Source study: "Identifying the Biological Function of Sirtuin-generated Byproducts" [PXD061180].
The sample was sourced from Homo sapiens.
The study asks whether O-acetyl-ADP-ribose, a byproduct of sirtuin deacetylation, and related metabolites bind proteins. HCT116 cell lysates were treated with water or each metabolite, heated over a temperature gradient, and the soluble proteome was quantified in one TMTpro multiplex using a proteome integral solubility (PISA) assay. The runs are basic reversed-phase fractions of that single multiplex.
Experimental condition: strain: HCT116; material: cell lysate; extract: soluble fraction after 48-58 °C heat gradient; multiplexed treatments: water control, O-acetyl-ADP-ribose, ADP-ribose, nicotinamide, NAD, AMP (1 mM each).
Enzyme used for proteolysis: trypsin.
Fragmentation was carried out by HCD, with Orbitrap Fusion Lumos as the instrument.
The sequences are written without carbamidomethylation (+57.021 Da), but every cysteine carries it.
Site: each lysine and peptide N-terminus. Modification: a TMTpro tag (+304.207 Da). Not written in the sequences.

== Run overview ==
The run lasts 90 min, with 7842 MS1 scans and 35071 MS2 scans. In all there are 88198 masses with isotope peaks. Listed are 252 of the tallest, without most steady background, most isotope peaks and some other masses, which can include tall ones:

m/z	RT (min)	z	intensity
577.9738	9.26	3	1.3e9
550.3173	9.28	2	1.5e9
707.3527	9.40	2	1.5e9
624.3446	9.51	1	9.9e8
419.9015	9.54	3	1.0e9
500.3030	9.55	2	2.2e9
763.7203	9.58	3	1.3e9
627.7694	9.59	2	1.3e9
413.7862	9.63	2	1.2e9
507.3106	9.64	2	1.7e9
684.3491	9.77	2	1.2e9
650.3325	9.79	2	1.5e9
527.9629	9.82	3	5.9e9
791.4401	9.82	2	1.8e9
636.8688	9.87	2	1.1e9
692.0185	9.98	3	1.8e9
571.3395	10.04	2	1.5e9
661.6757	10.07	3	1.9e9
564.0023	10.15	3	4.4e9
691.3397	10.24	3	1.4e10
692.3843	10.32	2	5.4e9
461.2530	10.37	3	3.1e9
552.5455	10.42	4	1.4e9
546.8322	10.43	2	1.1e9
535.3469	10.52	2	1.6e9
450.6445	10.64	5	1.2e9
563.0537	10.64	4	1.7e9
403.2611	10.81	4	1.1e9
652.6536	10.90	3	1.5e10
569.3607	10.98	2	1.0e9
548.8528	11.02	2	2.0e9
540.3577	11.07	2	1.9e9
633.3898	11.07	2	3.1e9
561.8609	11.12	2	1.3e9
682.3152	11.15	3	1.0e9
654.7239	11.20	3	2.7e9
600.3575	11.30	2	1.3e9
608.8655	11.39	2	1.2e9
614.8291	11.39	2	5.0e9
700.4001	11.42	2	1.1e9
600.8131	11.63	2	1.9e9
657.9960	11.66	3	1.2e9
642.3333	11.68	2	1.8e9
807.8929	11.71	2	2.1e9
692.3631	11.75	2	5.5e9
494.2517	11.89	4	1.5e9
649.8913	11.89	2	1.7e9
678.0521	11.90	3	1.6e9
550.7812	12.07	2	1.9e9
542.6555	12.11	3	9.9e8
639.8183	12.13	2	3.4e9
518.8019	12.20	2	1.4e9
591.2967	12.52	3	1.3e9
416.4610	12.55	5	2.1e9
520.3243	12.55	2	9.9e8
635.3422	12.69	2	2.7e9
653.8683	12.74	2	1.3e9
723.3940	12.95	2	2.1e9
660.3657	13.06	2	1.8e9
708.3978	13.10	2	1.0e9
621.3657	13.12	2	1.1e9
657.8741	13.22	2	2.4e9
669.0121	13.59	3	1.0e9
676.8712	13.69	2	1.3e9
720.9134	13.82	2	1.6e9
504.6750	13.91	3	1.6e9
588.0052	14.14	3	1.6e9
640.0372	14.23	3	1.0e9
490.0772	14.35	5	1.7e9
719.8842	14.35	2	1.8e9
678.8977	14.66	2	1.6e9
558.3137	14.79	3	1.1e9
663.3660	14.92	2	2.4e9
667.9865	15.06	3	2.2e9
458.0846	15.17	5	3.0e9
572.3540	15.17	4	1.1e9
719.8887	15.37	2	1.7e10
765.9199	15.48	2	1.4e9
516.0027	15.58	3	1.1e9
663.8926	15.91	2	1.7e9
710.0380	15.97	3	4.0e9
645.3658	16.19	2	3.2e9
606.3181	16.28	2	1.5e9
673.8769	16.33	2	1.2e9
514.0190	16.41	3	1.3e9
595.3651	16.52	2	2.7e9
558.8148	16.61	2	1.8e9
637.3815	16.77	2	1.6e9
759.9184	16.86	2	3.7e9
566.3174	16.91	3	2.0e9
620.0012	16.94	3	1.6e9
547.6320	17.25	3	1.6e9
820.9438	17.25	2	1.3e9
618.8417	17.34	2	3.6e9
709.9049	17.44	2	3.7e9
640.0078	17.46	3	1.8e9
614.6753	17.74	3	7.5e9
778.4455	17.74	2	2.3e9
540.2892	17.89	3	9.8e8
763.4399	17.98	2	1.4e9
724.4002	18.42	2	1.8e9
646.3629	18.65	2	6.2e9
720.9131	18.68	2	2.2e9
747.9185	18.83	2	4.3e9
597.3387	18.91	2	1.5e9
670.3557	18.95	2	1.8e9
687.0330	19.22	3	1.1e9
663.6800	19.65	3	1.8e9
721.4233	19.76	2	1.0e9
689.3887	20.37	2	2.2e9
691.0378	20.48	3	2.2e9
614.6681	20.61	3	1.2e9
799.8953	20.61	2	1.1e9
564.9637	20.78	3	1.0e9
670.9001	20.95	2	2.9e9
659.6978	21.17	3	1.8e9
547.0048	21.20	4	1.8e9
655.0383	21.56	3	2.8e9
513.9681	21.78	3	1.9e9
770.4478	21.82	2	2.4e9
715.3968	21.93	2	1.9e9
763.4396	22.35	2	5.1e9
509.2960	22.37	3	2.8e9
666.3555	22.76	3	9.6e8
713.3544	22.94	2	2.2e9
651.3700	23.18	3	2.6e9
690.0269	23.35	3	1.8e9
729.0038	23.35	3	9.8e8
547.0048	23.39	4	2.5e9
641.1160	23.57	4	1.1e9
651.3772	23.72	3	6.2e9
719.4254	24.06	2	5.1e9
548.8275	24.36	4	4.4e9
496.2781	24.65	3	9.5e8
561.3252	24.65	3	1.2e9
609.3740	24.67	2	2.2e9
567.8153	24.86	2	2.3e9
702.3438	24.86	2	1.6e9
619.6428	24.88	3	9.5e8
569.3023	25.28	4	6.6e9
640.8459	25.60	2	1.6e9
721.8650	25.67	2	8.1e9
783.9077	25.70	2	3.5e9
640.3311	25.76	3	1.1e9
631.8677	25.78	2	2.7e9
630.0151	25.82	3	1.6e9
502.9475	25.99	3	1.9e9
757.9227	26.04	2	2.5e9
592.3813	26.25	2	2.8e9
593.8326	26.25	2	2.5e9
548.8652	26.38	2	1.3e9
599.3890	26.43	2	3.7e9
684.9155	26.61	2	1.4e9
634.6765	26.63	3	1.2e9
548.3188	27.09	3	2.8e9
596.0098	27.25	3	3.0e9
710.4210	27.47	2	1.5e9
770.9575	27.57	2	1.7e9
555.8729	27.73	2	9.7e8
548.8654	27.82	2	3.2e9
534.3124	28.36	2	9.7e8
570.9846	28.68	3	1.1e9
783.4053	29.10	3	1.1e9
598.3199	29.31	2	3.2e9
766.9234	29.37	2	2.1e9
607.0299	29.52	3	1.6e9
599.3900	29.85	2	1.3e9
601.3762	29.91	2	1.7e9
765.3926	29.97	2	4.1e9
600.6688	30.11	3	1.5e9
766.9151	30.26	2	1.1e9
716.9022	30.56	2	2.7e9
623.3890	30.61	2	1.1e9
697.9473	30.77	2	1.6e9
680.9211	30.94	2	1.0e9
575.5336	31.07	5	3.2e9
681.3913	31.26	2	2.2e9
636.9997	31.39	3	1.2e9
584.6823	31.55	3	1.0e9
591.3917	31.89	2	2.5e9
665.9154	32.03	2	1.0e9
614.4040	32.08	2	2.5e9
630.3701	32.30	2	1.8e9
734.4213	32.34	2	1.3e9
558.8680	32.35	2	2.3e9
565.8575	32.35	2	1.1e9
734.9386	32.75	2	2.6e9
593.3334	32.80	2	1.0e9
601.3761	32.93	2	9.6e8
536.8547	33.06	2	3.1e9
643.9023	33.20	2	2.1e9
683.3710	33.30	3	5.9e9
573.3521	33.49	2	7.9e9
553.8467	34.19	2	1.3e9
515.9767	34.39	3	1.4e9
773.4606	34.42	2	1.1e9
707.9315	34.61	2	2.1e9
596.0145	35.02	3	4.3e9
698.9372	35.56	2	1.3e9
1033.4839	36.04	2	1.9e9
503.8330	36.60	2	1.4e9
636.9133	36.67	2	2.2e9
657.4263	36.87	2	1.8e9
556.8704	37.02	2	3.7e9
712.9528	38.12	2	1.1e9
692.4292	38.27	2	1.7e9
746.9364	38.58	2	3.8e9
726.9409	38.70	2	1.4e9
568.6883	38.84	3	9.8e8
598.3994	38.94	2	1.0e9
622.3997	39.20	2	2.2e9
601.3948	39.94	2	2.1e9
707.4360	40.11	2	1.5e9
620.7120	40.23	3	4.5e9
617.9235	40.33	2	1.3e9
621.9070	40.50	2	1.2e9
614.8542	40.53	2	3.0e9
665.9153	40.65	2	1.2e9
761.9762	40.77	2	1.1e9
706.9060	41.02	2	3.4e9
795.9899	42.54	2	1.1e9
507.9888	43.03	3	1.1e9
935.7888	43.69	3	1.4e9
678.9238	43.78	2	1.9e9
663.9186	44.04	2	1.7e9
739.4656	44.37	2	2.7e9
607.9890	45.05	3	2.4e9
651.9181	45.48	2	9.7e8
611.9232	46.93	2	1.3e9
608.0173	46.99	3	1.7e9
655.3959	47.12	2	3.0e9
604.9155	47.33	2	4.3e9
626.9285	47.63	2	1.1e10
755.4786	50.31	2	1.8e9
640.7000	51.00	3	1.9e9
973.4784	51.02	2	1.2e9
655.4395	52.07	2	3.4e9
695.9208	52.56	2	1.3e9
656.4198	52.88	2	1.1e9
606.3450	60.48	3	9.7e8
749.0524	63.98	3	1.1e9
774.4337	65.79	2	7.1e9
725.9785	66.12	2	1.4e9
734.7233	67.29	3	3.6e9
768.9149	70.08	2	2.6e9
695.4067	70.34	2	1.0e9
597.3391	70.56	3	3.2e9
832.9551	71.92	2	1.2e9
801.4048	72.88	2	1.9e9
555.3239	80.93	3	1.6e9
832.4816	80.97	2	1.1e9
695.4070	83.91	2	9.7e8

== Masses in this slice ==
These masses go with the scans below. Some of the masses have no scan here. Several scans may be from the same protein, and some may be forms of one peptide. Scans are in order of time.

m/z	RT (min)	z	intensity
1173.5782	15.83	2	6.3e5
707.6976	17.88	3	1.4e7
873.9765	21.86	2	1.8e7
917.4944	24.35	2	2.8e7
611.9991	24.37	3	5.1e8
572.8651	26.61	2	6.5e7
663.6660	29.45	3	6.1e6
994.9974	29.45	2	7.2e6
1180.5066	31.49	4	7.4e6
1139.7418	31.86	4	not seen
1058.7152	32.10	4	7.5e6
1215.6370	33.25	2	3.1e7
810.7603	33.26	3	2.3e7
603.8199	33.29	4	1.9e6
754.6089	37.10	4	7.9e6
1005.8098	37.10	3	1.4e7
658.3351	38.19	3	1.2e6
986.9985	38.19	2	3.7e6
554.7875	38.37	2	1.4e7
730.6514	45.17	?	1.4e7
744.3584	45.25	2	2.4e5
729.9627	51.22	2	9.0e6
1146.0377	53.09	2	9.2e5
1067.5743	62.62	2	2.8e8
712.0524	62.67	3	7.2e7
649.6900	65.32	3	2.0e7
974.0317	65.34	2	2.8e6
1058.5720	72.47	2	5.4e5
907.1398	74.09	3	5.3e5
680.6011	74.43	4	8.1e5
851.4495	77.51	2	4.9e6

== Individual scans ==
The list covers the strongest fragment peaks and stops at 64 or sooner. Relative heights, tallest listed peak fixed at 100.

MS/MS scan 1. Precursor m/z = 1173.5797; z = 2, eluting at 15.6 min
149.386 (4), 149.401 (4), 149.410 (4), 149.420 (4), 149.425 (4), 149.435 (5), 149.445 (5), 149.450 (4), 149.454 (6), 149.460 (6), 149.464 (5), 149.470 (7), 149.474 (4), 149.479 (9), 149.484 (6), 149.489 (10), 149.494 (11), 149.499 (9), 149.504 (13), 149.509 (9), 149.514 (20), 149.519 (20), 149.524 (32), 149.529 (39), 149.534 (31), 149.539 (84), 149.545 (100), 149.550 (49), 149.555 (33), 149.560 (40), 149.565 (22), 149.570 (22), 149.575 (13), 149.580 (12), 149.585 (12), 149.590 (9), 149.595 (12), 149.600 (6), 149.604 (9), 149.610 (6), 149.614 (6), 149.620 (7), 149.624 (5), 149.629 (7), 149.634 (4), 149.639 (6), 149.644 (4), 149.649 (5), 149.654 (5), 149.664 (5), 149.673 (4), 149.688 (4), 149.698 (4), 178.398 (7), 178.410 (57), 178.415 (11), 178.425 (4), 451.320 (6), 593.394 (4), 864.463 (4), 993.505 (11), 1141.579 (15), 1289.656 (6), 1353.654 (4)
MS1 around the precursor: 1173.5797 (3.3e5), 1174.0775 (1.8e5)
Suggested sequence: TETVEEPM[+15.9949]EEEEAAK
ID confidence: 90%
From: Endoplasmin (HSP90B1, P14625)
Ions assigned:
| m/z | ion |
|---|---|
| 451.32 | y1 |
| 593.39 | y3 |
| 1353.65 | y9 |
| 864.46 | b5 |
| 993.51 | b6 |
| 1289.66 | y9-CH4SO |
| 1141.58 | precursor-CH4SO 2+ |

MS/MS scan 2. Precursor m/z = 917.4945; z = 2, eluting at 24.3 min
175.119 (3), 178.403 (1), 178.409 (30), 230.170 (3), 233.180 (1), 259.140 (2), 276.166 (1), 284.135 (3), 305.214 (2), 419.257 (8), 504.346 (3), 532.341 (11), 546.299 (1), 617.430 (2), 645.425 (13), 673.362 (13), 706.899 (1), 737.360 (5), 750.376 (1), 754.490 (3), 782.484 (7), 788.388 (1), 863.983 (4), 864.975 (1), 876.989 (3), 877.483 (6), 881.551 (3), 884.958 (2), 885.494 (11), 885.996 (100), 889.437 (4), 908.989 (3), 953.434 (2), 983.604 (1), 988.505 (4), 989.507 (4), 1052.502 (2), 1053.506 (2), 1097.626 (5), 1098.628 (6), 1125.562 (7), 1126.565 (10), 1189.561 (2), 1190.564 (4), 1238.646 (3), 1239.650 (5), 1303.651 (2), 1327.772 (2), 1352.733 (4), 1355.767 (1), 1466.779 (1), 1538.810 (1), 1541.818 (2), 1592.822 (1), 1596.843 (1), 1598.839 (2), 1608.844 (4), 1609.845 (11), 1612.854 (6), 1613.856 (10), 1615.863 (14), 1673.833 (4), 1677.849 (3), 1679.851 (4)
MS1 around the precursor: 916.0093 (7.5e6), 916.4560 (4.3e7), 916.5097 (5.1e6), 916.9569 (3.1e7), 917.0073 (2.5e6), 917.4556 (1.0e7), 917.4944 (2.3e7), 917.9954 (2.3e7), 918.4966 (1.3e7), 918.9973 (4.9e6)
Suggested sequence: NLLHVTDTGVGM[+15.9949]TR
ID confidence: 99%
From: Endoplasmin (HSP90B1, P14625)
Ions assigned:
| m/z | ion |
|---|---|
| 175.12 | y1 |
| 276.17 | y2 |
| 737.36 | y7 |
| 953.43 | y9 |
| 1052.50 | y10 |
| 1189.56 | y11 |
| 419.26 | b1 |
| 532.34 | b2 |
| 645.43 | b3 |
| 782.48 | b4 |
| 881.55 | b5 |
| 1097.63 | b7 |
| 259.14 | y2-NH3 |
| 673.36 | y7-CH4SO |
| 788.39 | y8-CH4SO |
| 889.44 | y9-CH4SO |
| 988.51 | y10-CH4SO |
| 1125.56 | y11-CH4SO |
| 1238.65 | y12-CH4SO |
| 504.35 | a2 |
| 617.43 | a3 |
| 754.49 | a4 |
| 885.49 | precursor-CH4SO 2+ |
| 305.21 | intact tag |
| 989.51 | y10-CH4SO 13C |
| 1053.51 | y10 13C |
| 1098.63 | b7 13C |

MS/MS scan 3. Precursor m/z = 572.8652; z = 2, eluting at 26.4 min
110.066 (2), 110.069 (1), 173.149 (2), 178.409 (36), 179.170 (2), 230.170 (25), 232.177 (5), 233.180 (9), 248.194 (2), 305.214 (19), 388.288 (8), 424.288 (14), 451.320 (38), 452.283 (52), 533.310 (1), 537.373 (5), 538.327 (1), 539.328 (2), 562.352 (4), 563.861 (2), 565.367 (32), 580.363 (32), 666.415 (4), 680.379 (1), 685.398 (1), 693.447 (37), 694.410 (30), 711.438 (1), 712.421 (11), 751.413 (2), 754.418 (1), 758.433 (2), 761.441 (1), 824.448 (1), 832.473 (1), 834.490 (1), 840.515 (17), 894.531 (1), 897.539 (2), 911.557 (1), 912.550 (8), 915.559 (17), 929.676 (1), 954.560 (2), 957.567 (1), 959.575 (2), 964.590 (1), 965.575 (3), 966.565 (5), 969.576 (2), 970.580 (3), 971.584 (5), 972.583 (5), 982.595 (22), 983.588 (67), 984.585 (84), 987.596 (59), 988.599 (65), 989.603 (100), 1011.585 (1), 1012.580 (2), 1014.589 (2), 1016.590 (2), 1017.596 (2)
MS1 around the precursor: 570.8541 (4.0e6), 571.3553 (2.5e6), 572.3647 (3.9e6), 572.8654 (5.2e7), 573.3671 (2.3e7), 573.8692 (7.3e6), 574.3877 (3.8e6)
Suggested sequence: no confident match

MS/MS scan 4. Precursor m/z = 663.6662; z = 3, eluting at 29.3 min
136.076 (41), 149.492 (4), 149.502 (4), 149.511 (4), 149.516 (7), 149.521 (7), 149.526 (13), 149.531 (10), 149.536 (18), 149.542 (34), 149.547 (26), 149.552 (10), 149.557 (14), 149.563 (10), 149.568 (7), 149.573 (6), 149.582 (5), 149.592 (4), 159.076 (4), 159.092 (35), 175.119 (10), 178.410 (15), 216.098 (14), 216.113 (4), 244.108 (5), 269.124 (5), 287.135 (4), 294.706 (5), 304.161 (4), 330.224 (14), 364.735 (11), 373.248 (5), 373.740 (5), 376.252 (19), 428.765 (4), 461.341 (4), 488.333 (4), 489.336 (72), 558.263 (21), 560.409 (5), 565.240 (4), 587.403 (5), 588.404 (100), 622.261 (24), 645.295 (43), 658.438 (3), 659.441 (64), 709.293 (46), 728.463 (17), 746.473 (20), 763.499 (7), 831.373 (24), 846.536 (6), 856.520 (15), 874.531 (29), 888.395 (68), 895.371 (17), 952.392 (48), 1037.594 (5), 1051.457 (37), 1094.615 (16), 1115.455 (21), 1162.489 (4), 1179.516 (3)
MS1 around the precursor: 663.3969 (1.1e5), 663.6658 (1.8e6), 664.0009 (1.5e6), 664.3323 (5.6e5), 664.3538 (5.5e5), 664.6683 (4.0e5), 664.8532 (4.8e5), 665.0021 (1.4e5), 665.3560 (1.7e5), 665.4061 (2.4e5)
Suggested sequence: ALVASQYGWSGNM[+15.9949]ER
ID confidence: 99%
From: Endoplasmin (HSP90B1, P14625) (or a close relative)
Ions assigned:
| m/z | ion |
|---|---|
| 175.12 | y1 |
| 304.16 | y2 |
| 565.24 | y4 |
| 622.26 | y5 |
| 709.29 | y6 |
| 895.37 | y7 |
| 952.39 | y8 |
| 1115.46 | y9 |
| 376.25 | b1 |
| 489.34 | b2 |
| 588.40 | b3 |
| 659.44 | b4 |
| 746.47 | b5 |
| 874.53 | b6 |
| 1037.59 | b7 |
| 1094.62 | b8 |
| 287.14 | y2-NH3 |
| 558.26 | y5-CH4SO |
| 645.30 | y6-CH4SO |
| 831.37 | y7-CH4SO |
| 888.40 | y8-CH4SO |
| 1051.46 | y9-CH4SO |
| 1179.52 | y10-CH4SO |
| 728.46 | b5-H2O |
| 856.52 | b6-H2O |
| 461.34 | a2 |
| 560.41 | a3 |
| 846.54 | a6 |
| 159.08 | internal AS |
| 216.10 | internal SQ |
| 216.11 | internal GW-CO |
| 244.11 | internal GW |
| 136.08 | imm Y |
| 159.09 | imm W |

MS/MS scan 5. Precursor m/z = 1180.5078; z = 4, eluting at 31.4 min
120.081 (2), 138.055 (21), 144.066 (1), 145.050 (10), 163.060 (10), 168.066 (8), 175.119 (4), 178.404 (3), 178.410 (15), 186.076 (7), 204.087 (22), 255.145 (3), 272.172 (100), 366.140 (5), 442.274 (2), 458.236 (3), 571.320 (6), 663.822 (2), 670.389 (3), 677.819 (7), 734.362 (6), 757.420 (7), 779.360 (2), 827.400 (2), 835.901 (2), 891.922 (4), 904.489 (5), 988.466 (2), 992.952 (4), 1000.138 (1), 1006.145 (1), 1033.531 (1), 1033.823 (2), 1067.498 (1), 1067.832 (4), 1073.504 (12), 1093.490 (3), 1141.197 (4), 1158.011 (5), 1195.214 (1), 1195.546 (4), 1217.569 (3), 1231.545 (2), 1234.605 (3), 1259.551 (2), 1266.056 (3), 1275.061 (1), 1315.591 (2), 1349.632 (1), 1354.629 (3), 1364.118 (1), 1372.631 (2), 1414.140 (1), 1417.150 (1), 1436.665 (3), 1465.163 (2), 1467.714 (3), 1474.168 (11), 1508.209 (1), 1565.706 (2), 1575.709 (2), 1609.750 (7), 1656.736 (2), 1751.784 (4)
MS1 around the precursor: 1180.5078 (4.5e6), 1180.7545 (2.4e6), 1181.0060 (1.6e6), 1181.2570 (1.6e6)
Suggested sequence: HNN[+1702.5813]DTQHIWESDSNEFSVIADPR via the M+1 peak
ID confidence: 90%
From: Endoplasmin (HSP90B1, P14625)
Ions assigned:
| m/z | ion |
|---|---|
| 175.12 | y1 |
| 272.17 | y2 |
| 458.24 | y4 |
| 571.32 | y5 |
| 670.39 | y6 |
| 757.42 | y7 |
| 904.49 | y8 |
| 1033.53 | y9 |
| 1234.61 | y11 |
| 1349.63 | y12 |
| 1436.67 | y13 |
| 1565.71 | y14 |
| 1751.78 | y15 |
| 442.27 | b1 |
| 1372.63 | b21 2+ |
| 255.15 | y2-NH3 |
| 992.95 | y17-NH3 2+ |
| 1364.12 | b21-NH3 2+ |
| 138.06 | ox HexNAc fragment |
| 144.07 | ox HexNAc fragment |
| 168.07 | ox HexNAc-2H2O |
| 186.08 | ox HexNAc-H2O |
| 204.09 | ox HexNAc |
| 366.14 | ox HexHexNAc |
| 1073.50 | Y1 3+ |
| 1141.20 | Y2 3+ |
| 1195.21 | Y3 3+ |
| 1508.21 | Y0 2+ |
| 1609.75 | Y1 2+ |
| 120.08 | imm F |
| 1195.55 | Y3 3+ 13C |

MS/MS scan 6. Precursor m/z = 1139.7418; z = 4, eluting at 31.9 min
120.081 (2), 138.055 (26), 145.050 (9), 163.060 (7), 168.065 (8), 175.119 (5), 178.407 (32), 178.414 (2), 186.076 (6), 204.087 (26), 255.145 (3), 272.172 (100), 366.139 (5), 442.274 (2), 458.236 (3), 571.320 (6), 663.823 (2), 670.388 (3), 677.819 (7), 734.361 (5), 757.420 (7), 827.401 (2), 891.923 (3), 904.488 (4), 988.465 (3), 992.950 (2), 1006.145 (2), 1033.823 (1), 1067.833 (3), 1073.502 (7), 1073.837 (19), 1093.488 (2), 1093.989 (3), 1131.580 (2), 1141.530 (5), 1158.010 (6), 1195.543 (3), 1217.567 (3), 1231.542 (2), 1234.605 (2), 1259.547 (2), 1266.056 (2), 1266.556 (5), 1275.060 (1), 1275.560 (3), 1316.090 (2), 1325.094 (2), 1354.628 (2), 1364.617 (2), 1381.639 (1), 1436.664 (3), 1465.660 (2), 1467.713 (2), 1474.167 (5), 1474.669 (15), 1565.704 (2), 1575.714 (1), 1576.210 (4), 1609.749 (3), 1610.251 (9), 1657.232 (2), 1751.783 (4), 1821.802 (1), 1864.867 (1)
Suggested sequence: no peptide assigned

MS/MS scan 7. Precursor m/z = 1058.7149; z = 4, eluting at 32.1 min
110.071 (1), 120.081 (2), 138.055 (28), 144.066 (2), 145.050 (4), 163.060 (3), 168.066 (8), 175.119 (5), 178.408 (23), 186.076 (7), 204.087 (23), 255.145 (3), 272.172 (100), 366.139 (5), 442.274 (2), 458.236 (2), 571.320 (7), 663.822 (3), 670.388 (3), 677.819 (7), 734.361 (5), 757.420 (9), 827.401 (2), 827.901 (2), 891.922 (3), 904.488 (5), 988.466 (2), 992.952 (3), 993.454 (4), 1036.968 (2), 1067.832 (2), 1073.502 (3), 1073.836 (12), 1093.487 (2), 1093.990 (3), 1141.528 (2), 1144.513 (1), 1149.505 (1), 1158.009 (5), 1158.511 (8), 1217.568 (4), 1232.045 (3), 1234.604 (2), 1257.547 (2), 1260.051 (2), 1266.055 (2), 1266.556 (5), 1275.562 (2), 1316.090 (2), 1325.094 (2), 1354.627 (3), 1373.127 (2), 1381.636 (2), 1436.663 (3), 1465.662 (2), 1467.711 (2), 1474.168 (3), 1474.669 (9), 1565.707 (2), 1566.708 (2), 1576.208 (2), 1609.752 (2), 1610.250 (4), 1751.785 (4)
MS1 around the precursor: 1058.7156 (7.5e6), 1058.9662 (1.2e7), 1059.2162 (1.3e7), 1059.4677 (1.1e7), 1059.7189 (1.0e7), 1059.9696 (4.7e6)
Suggested sequence: none found

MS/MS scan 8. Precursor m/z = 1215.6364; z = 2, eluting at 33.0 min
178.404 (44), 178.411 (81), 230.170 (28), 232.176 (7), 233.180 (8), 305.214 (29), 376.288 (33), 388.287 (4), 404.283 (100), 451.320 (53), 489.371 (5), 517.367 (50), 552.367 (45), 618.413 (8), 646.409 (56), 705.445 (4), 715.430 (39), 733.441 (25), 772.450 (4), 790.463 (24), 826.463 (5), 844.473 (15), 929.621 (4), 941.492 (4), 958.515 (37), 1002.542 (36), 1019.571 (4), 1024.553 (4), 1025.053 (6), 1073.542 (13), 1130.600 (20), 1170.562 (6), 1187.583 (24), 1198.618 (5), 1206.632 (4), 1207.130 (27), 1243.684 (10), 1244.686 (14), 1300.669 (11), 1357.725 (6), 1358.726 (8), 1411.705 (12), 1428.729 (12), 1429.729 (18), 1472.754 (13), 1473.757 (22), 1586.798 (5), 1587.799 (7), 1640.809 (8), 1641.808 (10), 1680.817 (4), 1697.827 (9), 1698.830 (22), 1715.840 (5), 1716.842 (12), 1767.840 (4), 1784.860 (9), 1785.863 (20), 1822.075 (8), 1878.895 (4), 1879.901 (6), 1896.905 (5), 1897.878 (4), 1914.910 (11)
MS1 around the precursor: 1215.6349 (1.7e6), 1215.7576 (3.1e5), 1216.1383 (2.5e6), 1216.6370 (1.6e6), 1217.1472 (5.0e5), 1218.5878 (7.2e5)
Suggested sequence: VIESGPDQLNDNEYTK
ID confidence: 99%
From: [Pyruvate dehydrogenase [acetyl-transferring]]-phosphatase 1, mitochondrial (PDP1, Q9P0J1)
Ions assigned:
| m/z | ion |
|---|---|
| 451.32 | y1 |
| 552.37 | y2 |
| 715.43 | y3 |
| 844.47 | y4 |
| 958.52 | y5 |
| 1073.54 | y6 |
| 1187.58 | y7 |
| 1300.67 | y8 |
| 1428.73 | y9 |
| 1640.81 | y11 |
| 1697.83 | y12 |
| 1784.86 | y13 |
| 404.28 | b1 |
| 517.37 | b2 |
| 646.41 | b3 |
| 733.44 | b4 |
| 790.46 | b5 |
| 1002.54 | b7 |
| 1130.60 | b8 |
| 1243.68 | b9 |
| 1357.73 | b10 |
| 1472.75 | b11 |
| 1586.80 | b12 |
| 1715.84 | b13 |
| 1878.90 | b14 |
| 826.46 | y4-H2O |
| 941.49 | y5-NH3 |
| 1170.56 | y7-NH3 |
| 1411.71 | y9-NH3 |
| 1680.82 | y12-NH3 |
| 1767.84 | y13-NH3 |
| 772.45 | b5-H2O |
| 376.29 | a1 |
| 489.37 | a2 |
| 618.41 | a3 |
| 705.45 | a4 |
| 1206.63 | precursor-H2O 2+ |
| 1207.13 | precursor-NH3 2+ |
| 305.21 | intact tag |
| 1244.69 | b9 13C |
| 1358.73 | b10 13C |
| 1429.73 | y9 13C |
| 1473.76 | b11 13C |
| 1587.80 | b12 13C |
| 1641.81 | y11 13C |
| 1879.90 | b14 13C |

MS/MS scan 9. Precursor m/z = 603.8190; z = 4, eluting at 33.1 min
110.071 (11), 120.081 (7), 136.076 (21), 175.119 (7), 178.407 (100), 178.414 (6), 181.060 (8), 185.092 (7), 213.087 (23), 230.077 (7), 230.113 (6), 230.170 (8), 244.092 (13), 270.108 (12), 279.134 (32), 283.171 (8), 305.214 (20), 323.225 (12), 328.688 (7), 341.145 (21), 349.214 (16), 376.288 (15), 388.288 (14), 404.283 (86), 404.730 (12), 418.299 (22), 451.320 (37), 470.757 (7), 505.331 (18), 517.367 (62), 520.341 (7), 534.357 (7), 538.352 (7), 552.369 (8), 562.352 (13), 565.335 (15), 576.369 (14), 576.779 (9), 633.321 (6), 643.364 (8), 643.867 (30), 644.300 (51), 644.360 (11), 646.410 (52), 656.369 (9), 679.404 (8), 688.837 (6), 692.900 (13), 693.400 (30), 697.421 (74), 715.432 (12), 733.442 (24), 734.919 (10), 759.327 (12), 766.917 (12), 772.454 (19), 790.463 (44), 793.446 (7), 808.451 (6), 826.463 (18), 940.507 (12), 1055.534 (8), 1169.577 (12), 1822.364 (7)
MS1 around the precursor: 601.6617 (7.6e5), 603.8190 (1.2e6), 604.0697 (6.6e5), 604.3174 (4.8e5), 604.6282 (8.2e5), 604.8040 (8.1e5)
Against scan 8, this peptide measures about 18.01 Da lighter. Recurring here: that scan's b1, b2, b3, b4, b5 and y1. Shifted by that mass: scan 8's y2 to 534.36, y3 to 697.42, y4 to 826.46, y5 to 940.51, y6 to 1055.53.
Suggested sequence: VIESGPDQLNDNEYT[-18.0106]K
ID confidence: 80%
From: [Pyruvate dehydrogenase [acetyl-transferring]]-phosphatase 1, mitochondrial (PDP1, Q9P0J1), if the peptide is right
Ions assigned:
| m/z | ion |
|---|---|
| 451.32 | y1 |
| 534.36 | y2 |
| 697.42 | y3 |
| 349.21 | y3 2+ |
| 826.46 | y4 |
| 940.51 | y5 |
| 470.76 | y5 2+ |
| 1055.53 | y6 |
| 1169.58 | y7 |
| 404.28 | b1 |
| 517.37 | b2 |
| 646.41 | b3 |
| 733.44 | b4 |
| 790.46 | b5 |
| 679.40 | y3-H2O |
| 808.45 | y4-H2O |
| 404.73 | y4-H2O 2+ |
| 576.78 | y7-NH3 2+ |
| 633.32 | y8-NH3 2+ |
| 715.43 | b4-H2O |
| 772.45 | b5-H2O |
| 376.29 | a1 |
| 185.09 | internal PD-CO |
| 213.09 | internal PD |
| 230.08 | internal ND |
| 244.09 | internal DQ |
| 270.11 | internal GPD |
| 341.15 | internal PDQ |
| 136.08 | imm Y |
| 305.21 | intact tag |

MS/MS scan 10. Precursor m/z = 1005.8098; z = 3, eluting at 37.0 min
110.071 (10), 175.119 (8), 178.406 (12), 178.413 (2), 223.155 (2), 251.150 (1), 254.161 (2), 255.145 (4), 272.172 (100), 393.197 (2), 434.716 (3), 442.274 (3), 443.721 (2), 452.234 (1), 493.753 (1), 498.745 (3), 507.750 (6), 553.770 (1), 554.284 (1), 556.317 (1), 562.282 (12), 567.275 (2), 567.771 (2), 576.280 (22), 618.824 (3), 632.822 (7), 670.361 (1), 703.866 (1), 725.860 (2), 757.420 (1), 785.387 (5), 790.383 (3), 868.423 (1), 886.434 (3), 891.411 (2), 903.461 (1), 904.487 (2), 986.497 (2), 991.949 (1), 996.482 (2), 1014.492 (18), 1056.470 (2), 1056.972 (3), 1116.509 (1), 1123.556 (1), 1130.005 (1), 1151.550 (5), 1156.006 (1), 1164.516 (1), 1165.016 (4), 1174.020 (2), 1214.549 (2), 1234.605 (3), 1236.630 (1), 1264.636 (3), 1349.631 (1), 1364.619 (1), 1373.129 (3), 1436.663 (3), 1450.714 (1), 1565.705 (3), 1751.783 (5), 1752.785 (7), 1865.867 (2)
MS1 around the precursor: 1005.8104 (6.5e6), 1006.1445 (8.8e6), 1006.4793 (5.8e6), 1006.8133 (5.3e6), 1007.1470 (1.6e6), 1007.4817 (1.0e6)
Suggested sequence: HNNDTQHIWESDSNEFSVIADPR
ID confidence: 99%
From: Endoplasmin (HSP90B1, P14625)
Ions assigned:
| m/z | ion |
|---|---|
| 175.12 | y1 |
| 272.17 | y2 |
| 757.42 | y7 |
| 904.49 | y8 |
| 1234.61 | y11 |
| 1349.63 | y12 |
| 1436.66 | y13 |
| 1565.71 | y14 |
| 1751.78 | y15 |
| 442.27 | b1 |
| 556.32 | b2 |
| 670.36 | b3 |
| 785.39 | b4 |
| 393.20 | b4 2+ |
| 886.43 | b5 |
| 443.72 | b5 2+ |
| 1014.49 | b6 |
| 507.75 | b6 2+ |
| 1151.55 | b7 |
| 576.28 | b7 2+ |
| 1264.64 | b8 |
| 632.82 | b8 2+ |
| 1450.71 | b9 |
| 725.86 | b9 2+ |
| 790.38 | b10 2+ |
| 891.41 | b12 2+ |
| 991.95 | b14 2+ |
| 1056.47 | b15 2+ |
| 1130.01 | b16 2+ |
| 254.16 | y2-H2O |
| 255.15 | y2-NH3 |
| 868.42 | b5-H2O |
| 434.72 | b5-H2O 2+ |
| 996.48 | b6-H2O |
| 498.75 | b6-H2O 2+ |
| 567.28 | b7-H2O 2+ |
| 567.77 | b7-NH3 2+ |
| 1164.52 | b17-H2O 2+ |
| 1165.02 | b17-NH3 2+ |
| 1214.55 | b18-NH3 2+ |
| 986.50 | a6 |
| 1123.56 | a7 |
| 223.16 | internal HI-CO |
| 251.15 | internal HI |
| 110.07 | imm H |
| 1056.97 | b15 2+ 13C |
| 1752.79 | y15 13C |

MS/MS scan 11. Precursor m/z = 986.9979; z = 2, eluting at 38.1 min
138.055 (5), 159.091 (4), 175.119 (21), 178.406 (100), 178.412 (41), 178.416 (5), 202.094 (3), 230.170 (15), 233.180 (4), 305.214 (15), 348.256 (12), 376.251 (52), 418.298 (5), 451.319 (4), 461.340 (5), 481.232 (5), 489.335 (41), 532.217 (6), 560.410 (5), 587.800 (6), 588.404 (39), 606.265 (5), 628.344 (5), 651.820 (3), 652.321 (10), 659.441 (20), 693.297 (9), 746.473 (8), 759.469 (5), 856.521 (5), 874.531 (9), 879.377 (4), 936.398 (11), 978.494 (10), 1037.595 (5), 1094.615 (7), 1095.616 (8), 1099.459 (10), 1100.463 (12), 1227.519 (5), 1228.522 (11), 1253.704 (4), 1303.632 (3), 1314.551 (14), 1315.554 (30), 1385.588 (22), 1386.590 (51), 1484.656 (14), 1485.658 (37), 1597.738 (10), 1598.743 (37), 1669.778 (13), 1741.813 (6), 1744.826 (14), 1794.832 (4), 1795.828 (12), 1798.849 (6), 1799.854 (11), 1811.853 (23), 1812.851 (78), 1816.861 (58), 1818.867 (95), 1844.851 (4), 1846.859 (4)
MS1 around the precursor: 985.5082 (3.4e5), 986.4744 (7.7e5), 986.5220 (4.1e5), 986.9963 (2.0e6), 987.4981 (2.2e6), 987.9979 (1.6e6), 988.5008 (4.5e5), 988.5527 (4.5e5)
Against scan 4, the neutral mass is about 16.00 Da lighter. The peaks in common include scan 4's b2, b3, b4, b5, b6, b7, b8 and y1. Moved by the same mass: scan 4's y5 to 606.27, y6 to 693.30, y7 to 879.38, y8 to 936.40, y9 to 1099.46.
Suggested sequence: ALVASQYGWSGNMER
ID confidence: 99%
From: Endoplasmin (HSP90B1, P14625) (or a close relative)
Ions assigned:
| m/z | ion |
|---|---|
| 175.12 | y1 |
| 606.27 | y5 |
| 693.30 | y6 |
| 879.38 | y7 |
| 936.40 | y8 |
| 1099.46 | y9 |
| 1227.52 | y10 |
| 1314.55 | y11 |
| 1385.59 | y12 |
| 1484.66 | y13 |
| 1597.74 | y14 |
| 376.25 | b1 |
| 489.34 | b2 |
| 588.40 | b3 |
| 659.44 | b4 |
| 746.47 | b5 |
| 874.53 | b6 |
| 1037.60 | b7 |
| 1094.62 | b8 |
| 532.22 | y4-NH3 |
| 856.52 | b6-H2O |
| 348.26 | a1 |
| 461.34 | a2 |
| 560.41 | a3 |
| 159.09 | imm W |
| 305.21 | intact tag |
| 1095.62 | b8 13C |
| 1100.46 | y9 13C |

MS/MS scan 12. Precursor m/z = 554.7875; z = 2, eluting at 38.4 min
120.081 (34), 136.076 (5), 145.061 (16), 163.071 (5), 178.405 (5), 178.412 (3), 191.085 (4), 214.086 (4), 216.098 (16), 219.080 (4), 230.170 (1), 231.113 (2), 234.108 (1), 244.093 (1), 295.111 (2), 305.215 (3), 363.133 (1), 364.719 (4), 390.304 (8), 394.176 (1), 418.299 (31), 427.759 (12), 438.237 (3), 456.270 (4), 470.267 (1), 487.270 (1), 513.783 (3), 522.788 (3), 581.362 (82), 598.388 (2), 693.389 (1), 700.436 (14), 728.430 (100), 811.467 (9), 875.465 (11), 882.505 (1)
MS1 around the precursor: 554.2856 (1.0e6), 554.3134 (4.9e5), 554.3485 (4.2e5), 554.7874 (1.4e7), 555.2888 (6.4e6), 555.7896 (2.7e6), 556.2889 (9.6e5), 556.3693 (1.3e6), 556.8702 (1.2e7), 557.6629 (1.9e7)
Suggested sequence: IYFM[+15.9949]AGS
ID confidence: 98%
From: Endoplasmin (HSP90B1, P14625)
Ions assigned:
| m/z | ion |
|---|---|
| 163.07 | y2 |
| 234.11 | y3 |
| 418.30 | b1 |
| 581.36 | b2 |
| 728.43 | b3 |
| 875.47 | b4 |
| 145.06 | y2-H2O |
| 216.10 | y3-H2O |
| 363.13 | y4-H2O |
| 811.47 | b4-CH4SO |
| 882.51 | b5-CH4SO |
| 390.30 | a1 |
| 700.44 | a3 |
| 522.79 | precursor-CH4SO 2+ |
| 191.09 | internal M[+15.9949]A-CO |
| 219.08 | internal M[+15.9949]A |
| 295.11 | internal FM[+15.9949] |
| 120.08 | imm F |
| 136.08 | imm Y |
| 305.22 | intact tag |

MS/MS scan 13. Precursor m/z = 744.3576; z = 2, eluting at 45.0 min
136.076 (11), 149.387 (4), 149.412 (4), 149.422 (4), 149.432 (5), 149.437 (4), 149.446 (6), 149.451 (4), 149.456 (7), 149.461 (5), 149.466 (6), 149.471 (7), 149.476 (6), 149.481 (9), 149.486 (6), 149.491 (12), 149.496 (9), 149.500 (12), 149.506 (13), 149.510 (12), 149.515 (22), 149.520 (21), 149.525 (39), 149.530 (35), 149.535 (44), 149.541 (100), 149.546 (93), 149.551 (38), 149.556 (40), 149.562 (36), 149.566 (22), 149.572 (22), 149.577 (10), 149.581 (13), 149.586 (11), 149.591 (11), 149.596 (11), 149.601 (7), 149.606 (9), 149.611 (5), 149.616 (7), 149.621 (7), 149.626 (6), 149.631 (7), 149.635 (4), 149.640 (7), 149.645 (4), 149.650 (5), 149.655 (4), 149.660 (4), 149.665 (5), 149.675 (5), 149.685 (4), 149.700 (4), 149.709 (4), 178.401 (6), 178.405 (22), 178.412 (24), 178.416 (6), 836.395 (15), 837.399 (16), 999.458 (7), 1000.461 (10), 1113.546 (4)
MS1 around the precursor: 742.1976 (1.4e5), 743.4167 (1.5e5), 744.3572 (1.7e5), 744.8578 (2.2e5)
Suggested sequence: no reliable match

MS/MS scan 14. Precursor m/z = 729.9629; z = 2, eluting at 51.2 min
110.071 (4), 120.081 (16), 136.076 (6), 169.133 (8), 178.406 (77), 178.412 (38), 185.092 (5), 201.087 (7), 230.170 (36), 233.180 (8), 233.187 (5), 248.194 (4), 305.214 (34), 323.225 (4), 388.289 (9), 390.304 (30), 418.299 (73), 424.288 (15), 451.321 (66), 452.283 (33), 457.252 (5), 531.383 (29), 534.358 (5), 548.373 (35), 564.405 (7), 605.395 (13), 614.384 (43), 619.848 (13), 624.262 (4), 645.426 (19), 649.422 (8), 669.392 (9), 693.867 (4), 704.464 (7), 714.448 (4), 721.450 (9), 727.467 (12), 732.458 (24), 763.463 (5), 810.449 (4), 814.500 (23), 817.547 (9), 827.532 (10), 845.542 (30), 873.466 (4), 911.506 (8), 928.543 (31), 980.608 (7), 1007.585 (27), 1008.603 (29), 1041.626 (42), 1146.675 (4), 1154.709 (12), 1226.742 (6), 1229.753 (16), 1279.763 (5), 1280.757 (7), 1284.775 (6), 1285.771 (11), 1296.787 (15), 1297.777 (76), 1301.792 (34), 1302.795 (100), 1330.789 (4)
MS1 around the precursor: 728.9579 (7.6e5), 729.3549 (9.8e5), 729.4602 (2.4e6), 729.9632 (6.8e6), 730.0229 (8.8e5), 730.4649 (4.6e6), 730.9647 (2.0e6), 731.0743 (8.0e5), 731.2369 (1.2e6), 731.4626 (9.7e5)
Suggested sequence: IINSLYK
ID confidence: 99%
From: Endoplasmin (HSP90B1, P14625)
Ions assigned:
| m/z | ion |
|---|---|
| 451.32 | y1 |
| 614.38 | y2 |
| 727.47 | y3 |
| 814.50 | y4 |
| 928.54 | y5 |
| 1041.63 | y6 |
| 418.30 | b1 |
| 531.38 | b2 |
| 645.43 | b3 |
| 732.46 | b4 |
| 845.54 | b5 |
| 1008.60 | b6 |
| 714.45 | b4-H2O |
| 827.53 | b5-H2O |
| 390.30 | a1 |
| 704.46 | a4 |
| 817.55 | a5 |
| 980.61 | a6 |
| 721.45 | precursor-NH3 2+ |
| 136.08 | imm Y |
| 305.21 | intact tag |

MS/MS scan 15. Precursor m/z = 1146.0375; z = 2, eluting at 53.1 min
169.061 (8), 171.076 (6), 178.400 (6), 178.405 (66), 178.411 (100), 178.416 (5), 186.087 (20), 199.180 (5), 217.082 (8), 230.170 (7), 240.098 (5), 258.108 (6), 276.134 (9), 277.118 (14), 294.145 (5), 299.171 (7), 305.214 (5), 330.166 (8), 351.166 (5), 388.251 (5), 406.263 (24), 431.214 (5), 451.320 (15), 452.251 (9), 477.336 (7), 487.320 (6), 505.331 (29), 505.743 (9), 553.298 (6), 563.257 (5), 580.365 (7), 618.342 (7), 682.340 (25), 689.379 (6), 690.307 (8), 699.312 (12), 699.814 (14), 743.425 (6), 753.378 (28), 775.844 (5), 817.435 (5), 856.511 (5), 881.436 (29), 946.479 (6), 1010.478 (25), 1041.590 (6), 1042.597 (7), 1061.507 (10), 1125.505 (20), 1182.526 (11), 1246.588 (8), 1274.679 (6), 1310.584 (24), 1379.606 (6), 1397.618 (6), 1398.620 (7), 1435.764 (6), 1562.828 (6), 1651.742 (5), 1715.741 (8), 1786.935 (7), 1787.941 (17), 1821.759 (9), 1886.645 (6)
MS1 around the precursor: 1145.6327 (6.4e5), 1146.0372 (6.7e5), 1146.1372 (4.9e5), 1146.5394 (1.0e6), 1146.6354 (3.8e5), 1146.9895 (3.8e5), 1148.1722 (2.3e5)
Suggested sequence: M[+15.9949]TEAQEDGQSTSELIGQF
ID confidence: 99%
From: Endoplasmin (HSP90B1, P14625)
Ions assigned:
| m/z | ion |
|---|---|
| 294.15 | y2 |
| 351.17 | y3 |
| 452.25 | b1 |
| 553.30 | b2 |
| 682.34 | b3 |
| 753.38 | b4 |
| 881.44 | b5 |
| 1010.48 | b6 |
| 1125.51 | b7 |
| 1182.53 | b8 |
| 1310.58 | b9 |
| 1397.62 | b10 |
| 276.13 | y2-H2O |
| 277.12 | y2-NH3 |
| 618.34 | b3-CH4SO |
| 689.38 | b4-CH4SO |
| 817.44 | b5-CH4SO |
| 946.48 | b6-CH4SO |
| 1061.51 | b7-CH4SO |
| 1246.59 | b9-CH4SO |
| 1379.61 | b10-H2O |
| 299.17 | internal IGQ |
| 330.17 | internal SEL |
| 431.21 | internal TSEL |
| 305.21 | intact tag |
| 1398.62 | b10 13C |

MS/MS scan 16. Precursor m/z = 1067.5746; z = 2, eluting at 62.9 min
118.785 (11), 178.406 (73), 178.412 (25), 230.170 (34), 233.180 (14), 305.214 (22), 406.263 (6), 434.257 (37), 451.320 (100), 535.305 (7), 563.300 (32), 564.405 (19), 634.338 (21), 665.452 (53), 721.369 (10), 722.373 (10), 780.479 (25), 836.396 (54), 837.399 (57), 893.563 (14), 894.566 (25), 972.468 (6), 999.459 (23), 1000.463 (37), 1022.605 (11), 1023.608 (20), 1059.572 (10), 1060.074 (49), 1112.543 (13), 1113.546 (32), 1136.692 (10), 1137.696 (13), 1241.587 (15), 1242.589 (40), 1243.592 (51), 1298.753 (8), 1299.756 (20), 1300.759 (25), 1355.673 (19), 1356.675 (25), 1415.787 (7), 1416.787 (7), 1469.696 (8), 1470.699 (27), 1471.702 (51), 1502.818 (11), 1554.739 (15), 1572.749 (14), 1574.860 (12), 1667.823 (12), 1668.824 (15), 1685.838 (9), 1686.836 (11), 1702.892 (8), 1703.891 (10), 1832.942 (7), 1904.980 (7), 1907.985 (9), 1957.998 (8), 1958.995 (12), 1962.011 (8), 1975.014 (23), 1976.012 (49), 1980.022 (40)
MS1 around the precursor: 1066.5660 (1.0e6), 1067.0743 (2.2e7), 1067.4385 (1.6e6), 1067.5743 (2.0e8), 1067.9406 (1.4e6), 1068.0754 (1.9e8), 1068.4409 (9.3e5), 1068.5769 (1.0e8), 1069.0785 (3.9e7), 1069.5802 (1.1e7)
Suggested sequence: EEASDYLELDTIK
ID confidence: 99%
From: Endoplasmin (HSP90B1, P14625)
Ions assigned:
| m/z | ion |
|---|---|
| 451.32 | y1 |
| 564.41 | y2 |
| 665.45 | y3 |
| 780.48 | y4 |
| 893.56 | y5 |
| 1022.61 | y6 |
| 1298.75 | y8 |
| 434.26 | b1 |
| 563.30 | b2 |
| 634.34 | b3 |
| 721.37 | b4 |
| 836.40 | b5 |
| 999.46 | b6 |
| 1112.54 | b7 |
| 1241.59 | b8 |
| 1469.70 | b10 |
| 406.26 | a1 |
| 535.31 | a2 |
| 305.21 | intact tag |
| 837.40 | b5 13C |

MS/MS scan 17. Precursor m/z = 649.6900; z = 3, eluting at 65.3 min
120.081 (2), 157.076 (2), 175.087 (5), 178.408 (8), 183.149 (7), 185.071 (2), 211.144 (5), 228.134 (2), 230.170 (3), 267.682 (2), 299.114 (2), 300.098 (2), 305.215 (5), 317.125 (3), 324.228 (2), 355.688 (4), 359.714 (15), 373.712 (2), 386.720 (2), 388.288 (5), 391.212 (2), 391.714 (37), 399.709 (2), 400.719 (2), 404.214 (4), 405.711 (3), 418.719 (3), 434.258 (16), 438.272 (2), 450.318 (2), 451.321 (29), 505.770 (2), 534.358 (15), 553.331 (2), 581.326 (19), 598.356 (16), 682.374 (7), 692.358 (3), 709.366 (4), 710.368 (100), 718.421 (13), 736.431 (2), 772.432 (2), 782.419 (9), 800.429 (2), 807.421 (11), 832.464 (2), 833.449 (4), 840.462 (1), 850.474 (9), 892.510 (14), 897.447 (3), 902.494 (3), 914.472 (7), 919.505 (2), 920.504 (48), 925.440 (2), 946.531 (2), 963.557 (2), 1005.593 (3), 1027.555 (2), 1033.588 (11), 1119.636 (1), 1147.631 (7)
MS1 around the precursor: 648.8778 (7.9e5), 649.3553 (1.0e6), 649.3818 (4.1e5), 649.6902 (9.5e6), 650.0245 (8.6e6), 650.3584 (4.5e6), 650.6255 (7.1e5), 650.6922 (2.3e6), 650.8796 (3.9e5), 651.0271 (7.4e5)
Suggested sequence: EFEPLLNW[+15.9949]M[+15.9949]K
ID confidence: 90%
From: Endoplasmin (HSP90B1, P14625)
Ions assigned:
| m/z | ion |
|---|---|
| 451.32 | y1 |
| 598.36 | y2 |
| 800.43 | y3 |
| 400.72 | y3 2+ |
| 914.47 | y4 |
| 1027.56 | y5 |
| 434.26 | b1 |
| 581.33 | b2 |
| 710.37 | b3 |
| 807.42 | b4 |
| 920.50 | b5 |
| 1033.59 | b6 |
| 1147.63 | b7 |
| 534.36 | y2-CH4SO |
| 736.43 | y3-CH4SO |
| 782.42 | y3-H2O |
| 850.47 | y4-CH4SO |
| 897.45 | y4-NH3 |
| 963.56 | y5-CH4SO |
| 505.77 | y5-NH3 2+ |
| 692.36 | b3-H2O |
| 902.49 | b5-H2O |
| 553.33 | a2 |
| 682.37 | a3 |
| 892.51 | a5 |
| 1005.59 | a6 |
| 1119.64 | a7 |
| 183.15 | internal PL-CO |
| 211.14 | internal PL |
| 228.13 | internal LN |
| 317.13 | internal NW[+15.9949] |
| 324.23 | internal PLL |
| 438.27 | internal PLLN |
| 120.08 | imm F |
| 305.22 | intact tag |

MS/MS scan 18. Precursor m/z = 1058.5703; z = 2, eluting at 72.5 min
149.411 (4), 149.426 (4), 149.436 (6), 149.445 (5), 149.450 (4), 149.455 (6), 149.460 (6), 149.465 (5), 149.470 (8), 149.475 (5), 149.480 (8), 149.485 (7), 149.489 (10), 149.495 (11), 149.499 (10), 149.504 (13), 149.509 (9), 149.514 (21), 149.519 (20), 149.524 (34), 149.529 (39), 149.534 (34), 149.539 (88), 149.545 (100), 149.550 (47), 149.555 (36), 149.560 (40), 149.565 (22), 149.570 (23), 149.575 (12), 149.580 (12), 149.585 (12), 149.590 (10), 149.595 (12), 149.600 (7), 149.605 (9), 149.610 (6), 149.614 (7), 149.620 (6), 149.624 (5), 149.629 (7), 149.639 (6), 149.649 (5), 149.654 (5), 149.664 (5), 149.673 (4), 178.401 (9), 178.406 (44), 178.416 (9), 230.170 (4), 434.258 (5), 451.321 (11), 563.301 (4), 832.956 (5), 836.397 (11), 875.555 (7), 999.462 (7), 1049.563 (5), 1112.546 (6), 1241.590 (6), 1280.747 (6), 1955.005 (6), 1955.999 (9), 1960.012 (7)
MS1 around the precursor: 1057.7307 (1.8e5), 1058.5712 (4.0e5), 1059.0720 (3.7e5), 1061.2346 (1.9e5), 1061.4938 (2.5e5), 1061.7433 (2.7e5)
Suggested sequence: EEASDYLELDT[-18.0106]IK
ID confidence: 20%
Next best: EEASDYLELD[-18.0106]TIK (20%)
Localization is not certain.
From: Endoplasmin (HSP90B1, P14625), if the peptide is right
Ions assigned, taking the likeliest candidate:
| m/z | ion |
|---|---|
| 451.32 | y1 |
| 875.56 | y5 |
| 1280.75 | y8 |
| 434.26 | b1 |
| 563.30 | b2 |
| 836.40 | b5 |
| 999.46 | b6 |
| 1112.55 | b7 |
| 1241.59 | b8 |
| 1049.56 | precursor-H2O 2+ |

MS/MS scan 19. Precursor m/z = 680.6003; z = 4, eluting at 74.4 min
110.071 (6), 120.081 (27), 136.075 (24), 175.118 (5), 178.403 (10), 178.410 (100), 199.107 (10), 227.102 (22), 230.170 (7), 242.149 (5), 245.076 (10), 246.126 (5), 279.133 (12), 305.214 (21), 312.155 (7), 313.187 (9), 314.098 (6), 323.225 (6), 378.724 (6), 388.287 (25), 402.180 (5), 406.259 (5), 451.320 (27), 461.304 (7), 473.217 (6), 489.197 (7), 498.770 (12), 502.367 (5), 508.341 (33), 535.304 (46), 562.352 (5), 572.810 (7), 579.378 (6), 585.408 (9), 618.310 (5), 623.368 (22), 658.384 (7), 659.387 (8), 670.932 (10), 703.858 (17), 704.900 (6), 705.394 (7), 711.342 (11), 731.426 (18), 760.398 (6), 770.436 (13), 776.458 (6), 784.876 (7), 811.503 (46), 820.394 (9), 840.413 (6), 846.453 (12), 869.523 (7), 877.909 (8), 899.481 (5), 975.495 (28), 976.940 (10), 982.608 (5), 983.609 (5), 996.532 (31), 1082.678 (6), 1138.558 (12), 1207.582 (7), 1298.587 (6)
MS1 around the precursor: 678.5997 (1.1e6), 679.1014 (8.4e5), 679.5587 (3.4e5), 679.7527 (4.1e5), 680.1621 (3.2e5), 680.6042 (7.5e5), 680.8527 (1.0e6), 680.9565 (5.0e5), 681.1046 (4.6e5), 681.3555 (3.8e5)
Suggested sequence: TEPVDEYCIQALPEFDGK
ID confidence: 99%
From: Endoplasmin (HSP90B1, P14625)
Ions assigned:
| m/z | ion |
|---|---|
| 451.32 | y1 |
| 508.34 | y2 |
| 623.37 | y3 |
| 770.44 | y4 |
| 899.48 | y5 |
| 996.53 | y6 |
| 498.77 | y6 2+ |
| 406.26 | b1 |
| 535.30 | b2 |
| 731.43 | b4 |
| 846.45 | b5 |
| 975.50 | b6 |
| 1138.56 | b7 |
| 1298.59 | b8 |
| 312.16 | internal PVD |
| 313.19 | internal IQA |
| 402.18 | internal CIQ |
| 473.22 | internal CIQA |
| 489.20 | internal PEFD |
| 120.08 | imm F |
| 136.08 | imm Y |
| 305.21 | intact tag |

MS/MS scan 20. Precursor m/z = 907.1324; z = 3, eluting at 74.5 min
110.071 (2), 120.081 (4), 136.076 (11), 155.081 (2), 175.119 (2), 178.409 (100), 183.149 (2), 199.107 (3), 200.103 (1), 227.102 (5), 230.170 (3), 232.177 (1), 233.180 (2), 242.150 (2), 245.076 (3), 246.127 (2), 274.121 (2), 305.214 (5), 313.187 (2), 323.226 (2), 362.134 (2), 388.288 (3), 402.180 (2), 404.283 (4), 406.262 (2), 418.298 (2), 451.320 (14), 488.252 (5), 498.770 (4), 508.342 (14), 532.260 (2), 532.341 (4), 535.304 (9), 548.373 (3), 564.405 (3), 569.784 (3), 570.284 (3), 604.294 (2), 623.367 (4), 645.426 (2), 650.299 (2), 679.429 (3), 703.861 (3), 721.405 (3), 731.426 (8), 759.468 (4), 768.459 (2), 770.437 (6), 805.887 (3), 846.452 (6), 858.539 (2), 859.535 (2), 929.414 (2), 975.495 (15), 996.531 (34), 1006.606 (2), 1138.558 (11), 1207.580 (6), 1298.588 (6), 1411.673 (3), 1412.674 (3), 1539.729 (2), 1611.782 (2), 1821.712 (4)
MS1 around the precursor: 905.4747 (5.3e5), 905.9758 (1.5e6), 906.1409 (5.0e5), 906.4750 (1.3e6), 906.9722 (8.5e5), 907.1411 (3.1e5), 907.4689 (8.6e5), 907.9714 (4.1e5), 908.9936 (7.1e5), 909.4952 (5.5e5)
The same neutral mass as scan 19, at another charge and at about the same time. The peaks in common include that scan's b7, b8, y1, y2, y3, y4, y6 and y6 2+.
Suggested sequence: TEPVDEYCIQALPEFDGK
ID confidence: 99%
From: Endoplasmin (HSP90B1, P14625)
Ions assigned:
| m/z | ion |
|---|---|
| 451.32 | y1 |
| 508.34 | y2 |
| 623.37 | y3 |
| 770.44 | y4 |
| 996.53 | y6 |
| 498.77 | y6 2+ |
| 406.26 | b1 |
| 535.30 | b2 |
| 731.43 | b4 |
| 846.45 | b5 |
| 975.50 | b6 |
| 1138.56 | b7 |
| 1298.59 | b8 |
| 1411.67 | b9 |
| 1539.73 | b10 |
| 199.11 | internal EP-CO |
| 200.10 | internal QA |
| 227.10 | internal EP |
| 242.15 | internal IQ |
| 245.08 | internal DE |
| 246.13 | internal CI-CO |
| 274.12 | internal CI |
| 313.19 | internal IQA |
| 402.18 | internal CIQ |
| 120.08 | imm F |
| 136.08 | imm Y |
| 305.21 | intact tag |
| 1412.67 | b9 13C |

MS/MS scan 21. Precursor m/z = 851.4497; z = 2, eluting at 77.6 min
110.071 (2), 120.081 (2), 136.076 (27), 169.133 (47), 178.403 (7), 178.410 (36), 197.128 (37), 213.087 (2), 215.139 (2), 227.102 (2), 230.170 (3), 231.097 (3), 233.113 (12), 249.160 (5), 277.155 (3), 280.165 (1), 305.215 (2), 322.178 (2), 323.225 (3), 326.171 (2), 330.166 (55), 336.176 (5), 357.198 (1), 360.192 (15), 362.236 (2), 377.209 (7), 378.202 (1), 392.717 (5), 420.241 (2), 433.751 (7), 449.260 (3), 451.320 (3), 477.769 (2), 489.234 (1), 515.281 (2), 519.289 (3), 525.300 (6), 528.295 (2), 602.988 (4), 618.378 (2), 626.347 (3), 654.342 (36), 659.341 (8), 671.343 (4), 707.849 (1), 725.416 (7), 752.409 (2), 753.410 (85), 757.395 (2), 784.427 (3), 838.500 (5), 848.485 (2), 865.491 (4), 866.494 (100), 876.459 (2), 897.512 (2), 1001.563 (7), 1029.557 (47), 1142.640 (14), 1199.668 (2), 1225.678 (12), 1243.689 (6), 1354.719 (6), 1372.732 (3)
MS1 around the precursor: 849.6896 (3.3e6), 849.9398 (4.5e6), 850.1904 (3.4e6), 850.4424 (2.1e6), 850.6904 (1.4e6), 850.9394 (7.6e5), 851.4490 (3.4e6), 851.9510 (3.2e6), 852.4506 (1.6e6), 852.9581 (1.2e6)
Suggested sequence: GYEVIYLTEPVD
ID confidence: 99%
From: Endoplasmin (HSP90B1, P14625)
Ions assigned:
| m/z | ion |
|---|---|
| 233.11 | y2 |
| 330.17 | y3 |
| 362.24 | b1 |
| 525.30 | b2 |
| 654.34 | b3 |
| 753.41 | b4 |
| 866.49 | b5 |
| 1029.56 | b6 |
| 1142.64 | b7 |
| 1243.69 | b8 |
| 1372.73 | b9 |
| 848.49 | b5-H2O |
| 1225.68 | b8-H2O |
| 1354.72 | b9-H2O |
| 626.35 | a3 |
| 725.42 | a4 |
| 838.50 | a5 |
| 1001.56 | a6 |
| 169.13 | internal PV-CO |
| 197.13 | internal PV |
| 213.09 | internal TE-H2O |
| 215.14 | internal LT |
| 227.10 | internal EP |
| 231.10 | internal TE |
| 249.16 | internal IY-CO |
| 277.16 | internal IY |
| 326.17 | internal EPV |
| 360.19 | internal YLT-H2O |
| 378.20 | internal YLT |
| 136.08 | imm Y |
| 305.22 | intact tag |

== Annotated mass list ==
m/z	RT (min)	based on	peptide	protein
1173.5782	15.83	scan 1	TETVEEPM[+15.9949]EEEEAAK	HSP90B1
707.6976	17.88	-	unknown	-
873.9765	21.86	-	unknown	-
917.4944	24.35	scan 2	NLLHVTDTGVGM[+15.9949]TR	HSP90B1
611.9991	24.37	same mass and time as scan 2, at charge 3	NLLHVTDTGVGM[+15.9949]TR	HSP90B1
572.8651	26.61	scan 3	unknown	-
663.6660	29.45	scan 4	ALVASQYGWSGNM[+15.9949]ER	HSP90B1 (or a close relative)
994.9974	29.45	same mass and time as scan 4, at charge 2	ALVASQYGWSGNM[+15.9949]ER	HSP90B1 (or a close relative)
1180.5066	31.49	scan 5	HNN[+1702.5813]DTQHIWESDSNEFSVIADPR via the M+1 peak	HSP90B1
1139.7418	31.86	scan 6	unknown	-
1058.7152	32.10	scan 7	unknown	-
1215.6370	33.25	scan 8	VIESGPDQLNDNEYTK	PDP1
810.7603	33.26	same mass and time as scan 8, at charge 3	VIESGPDQLNDNEYTK	PDP1
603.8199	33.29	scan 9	VIESGPDQLNDNEYT[-18.0106]K (uncertain)	PDP1, if the peptide is right
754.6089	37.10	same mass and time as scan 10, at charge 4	HNNDTQHIWESDSNEFSVIADPR	HSP90B1
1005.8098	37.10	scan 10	HNNDTQHIWESDSNEFSVIADPR	HSP90B1
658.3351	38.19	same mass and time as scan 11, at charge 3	ALVASQYGWSGNMER	HSP90B1 (or a close relative)
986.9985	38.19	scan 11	ALVASQYGWSGNMER	HSP90B1 (or a close relative)
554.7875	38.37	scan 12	IYFM[+15.9949]AGS	HSP90B1
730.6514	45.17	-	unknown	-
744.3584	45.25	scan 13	unknown	-
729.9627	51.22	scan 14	IINSLYK	HSP90B1
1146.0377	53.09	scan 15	M[+15.9949]TEAQEDGQSTSELIGQF	HSP90B1
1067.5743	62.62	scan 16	EEASDYLELDTIK	HSP90B1
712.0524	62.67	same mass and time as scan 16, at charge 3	EEASDYLELDTIK	HSP90B1
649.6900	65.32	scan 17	EFEPLLNW[+15.9949]M[+15.9949]K	HSP90B1
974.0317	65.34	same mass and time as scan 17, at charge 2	EFEPLLNW[+15.9949]M[+15.9949]K	HSP90B1
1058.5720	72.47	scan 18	EEASDYLELDT[-18.0106]IK (only a guess)	HSP90B1, if the peptide is right
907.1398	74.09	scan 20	TEPVDEYCIQALPEFDGK	HSP90B1
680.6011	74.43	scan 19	TEPVDEYCIQALPEFDGK	HSP90B1
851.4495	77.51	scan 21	GYEVIYLTEPVD	HSP90B1

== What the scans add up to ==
- Scans 1, 2, 4, 5, 10, 11, 12, 14, 15, 16, 17, 19, 20 and 21: 11 peptides of Endoplasmin (HSP90B1, P14625). These scans cover residues 89-95, 143-156, 178-195, 215-237, 253-265, 286-300, 538-544, 562-586, 614-623 and 646-660 of its 803 residues. 1 of the peptides could also come from a close relative. Scan 18 may belong here too.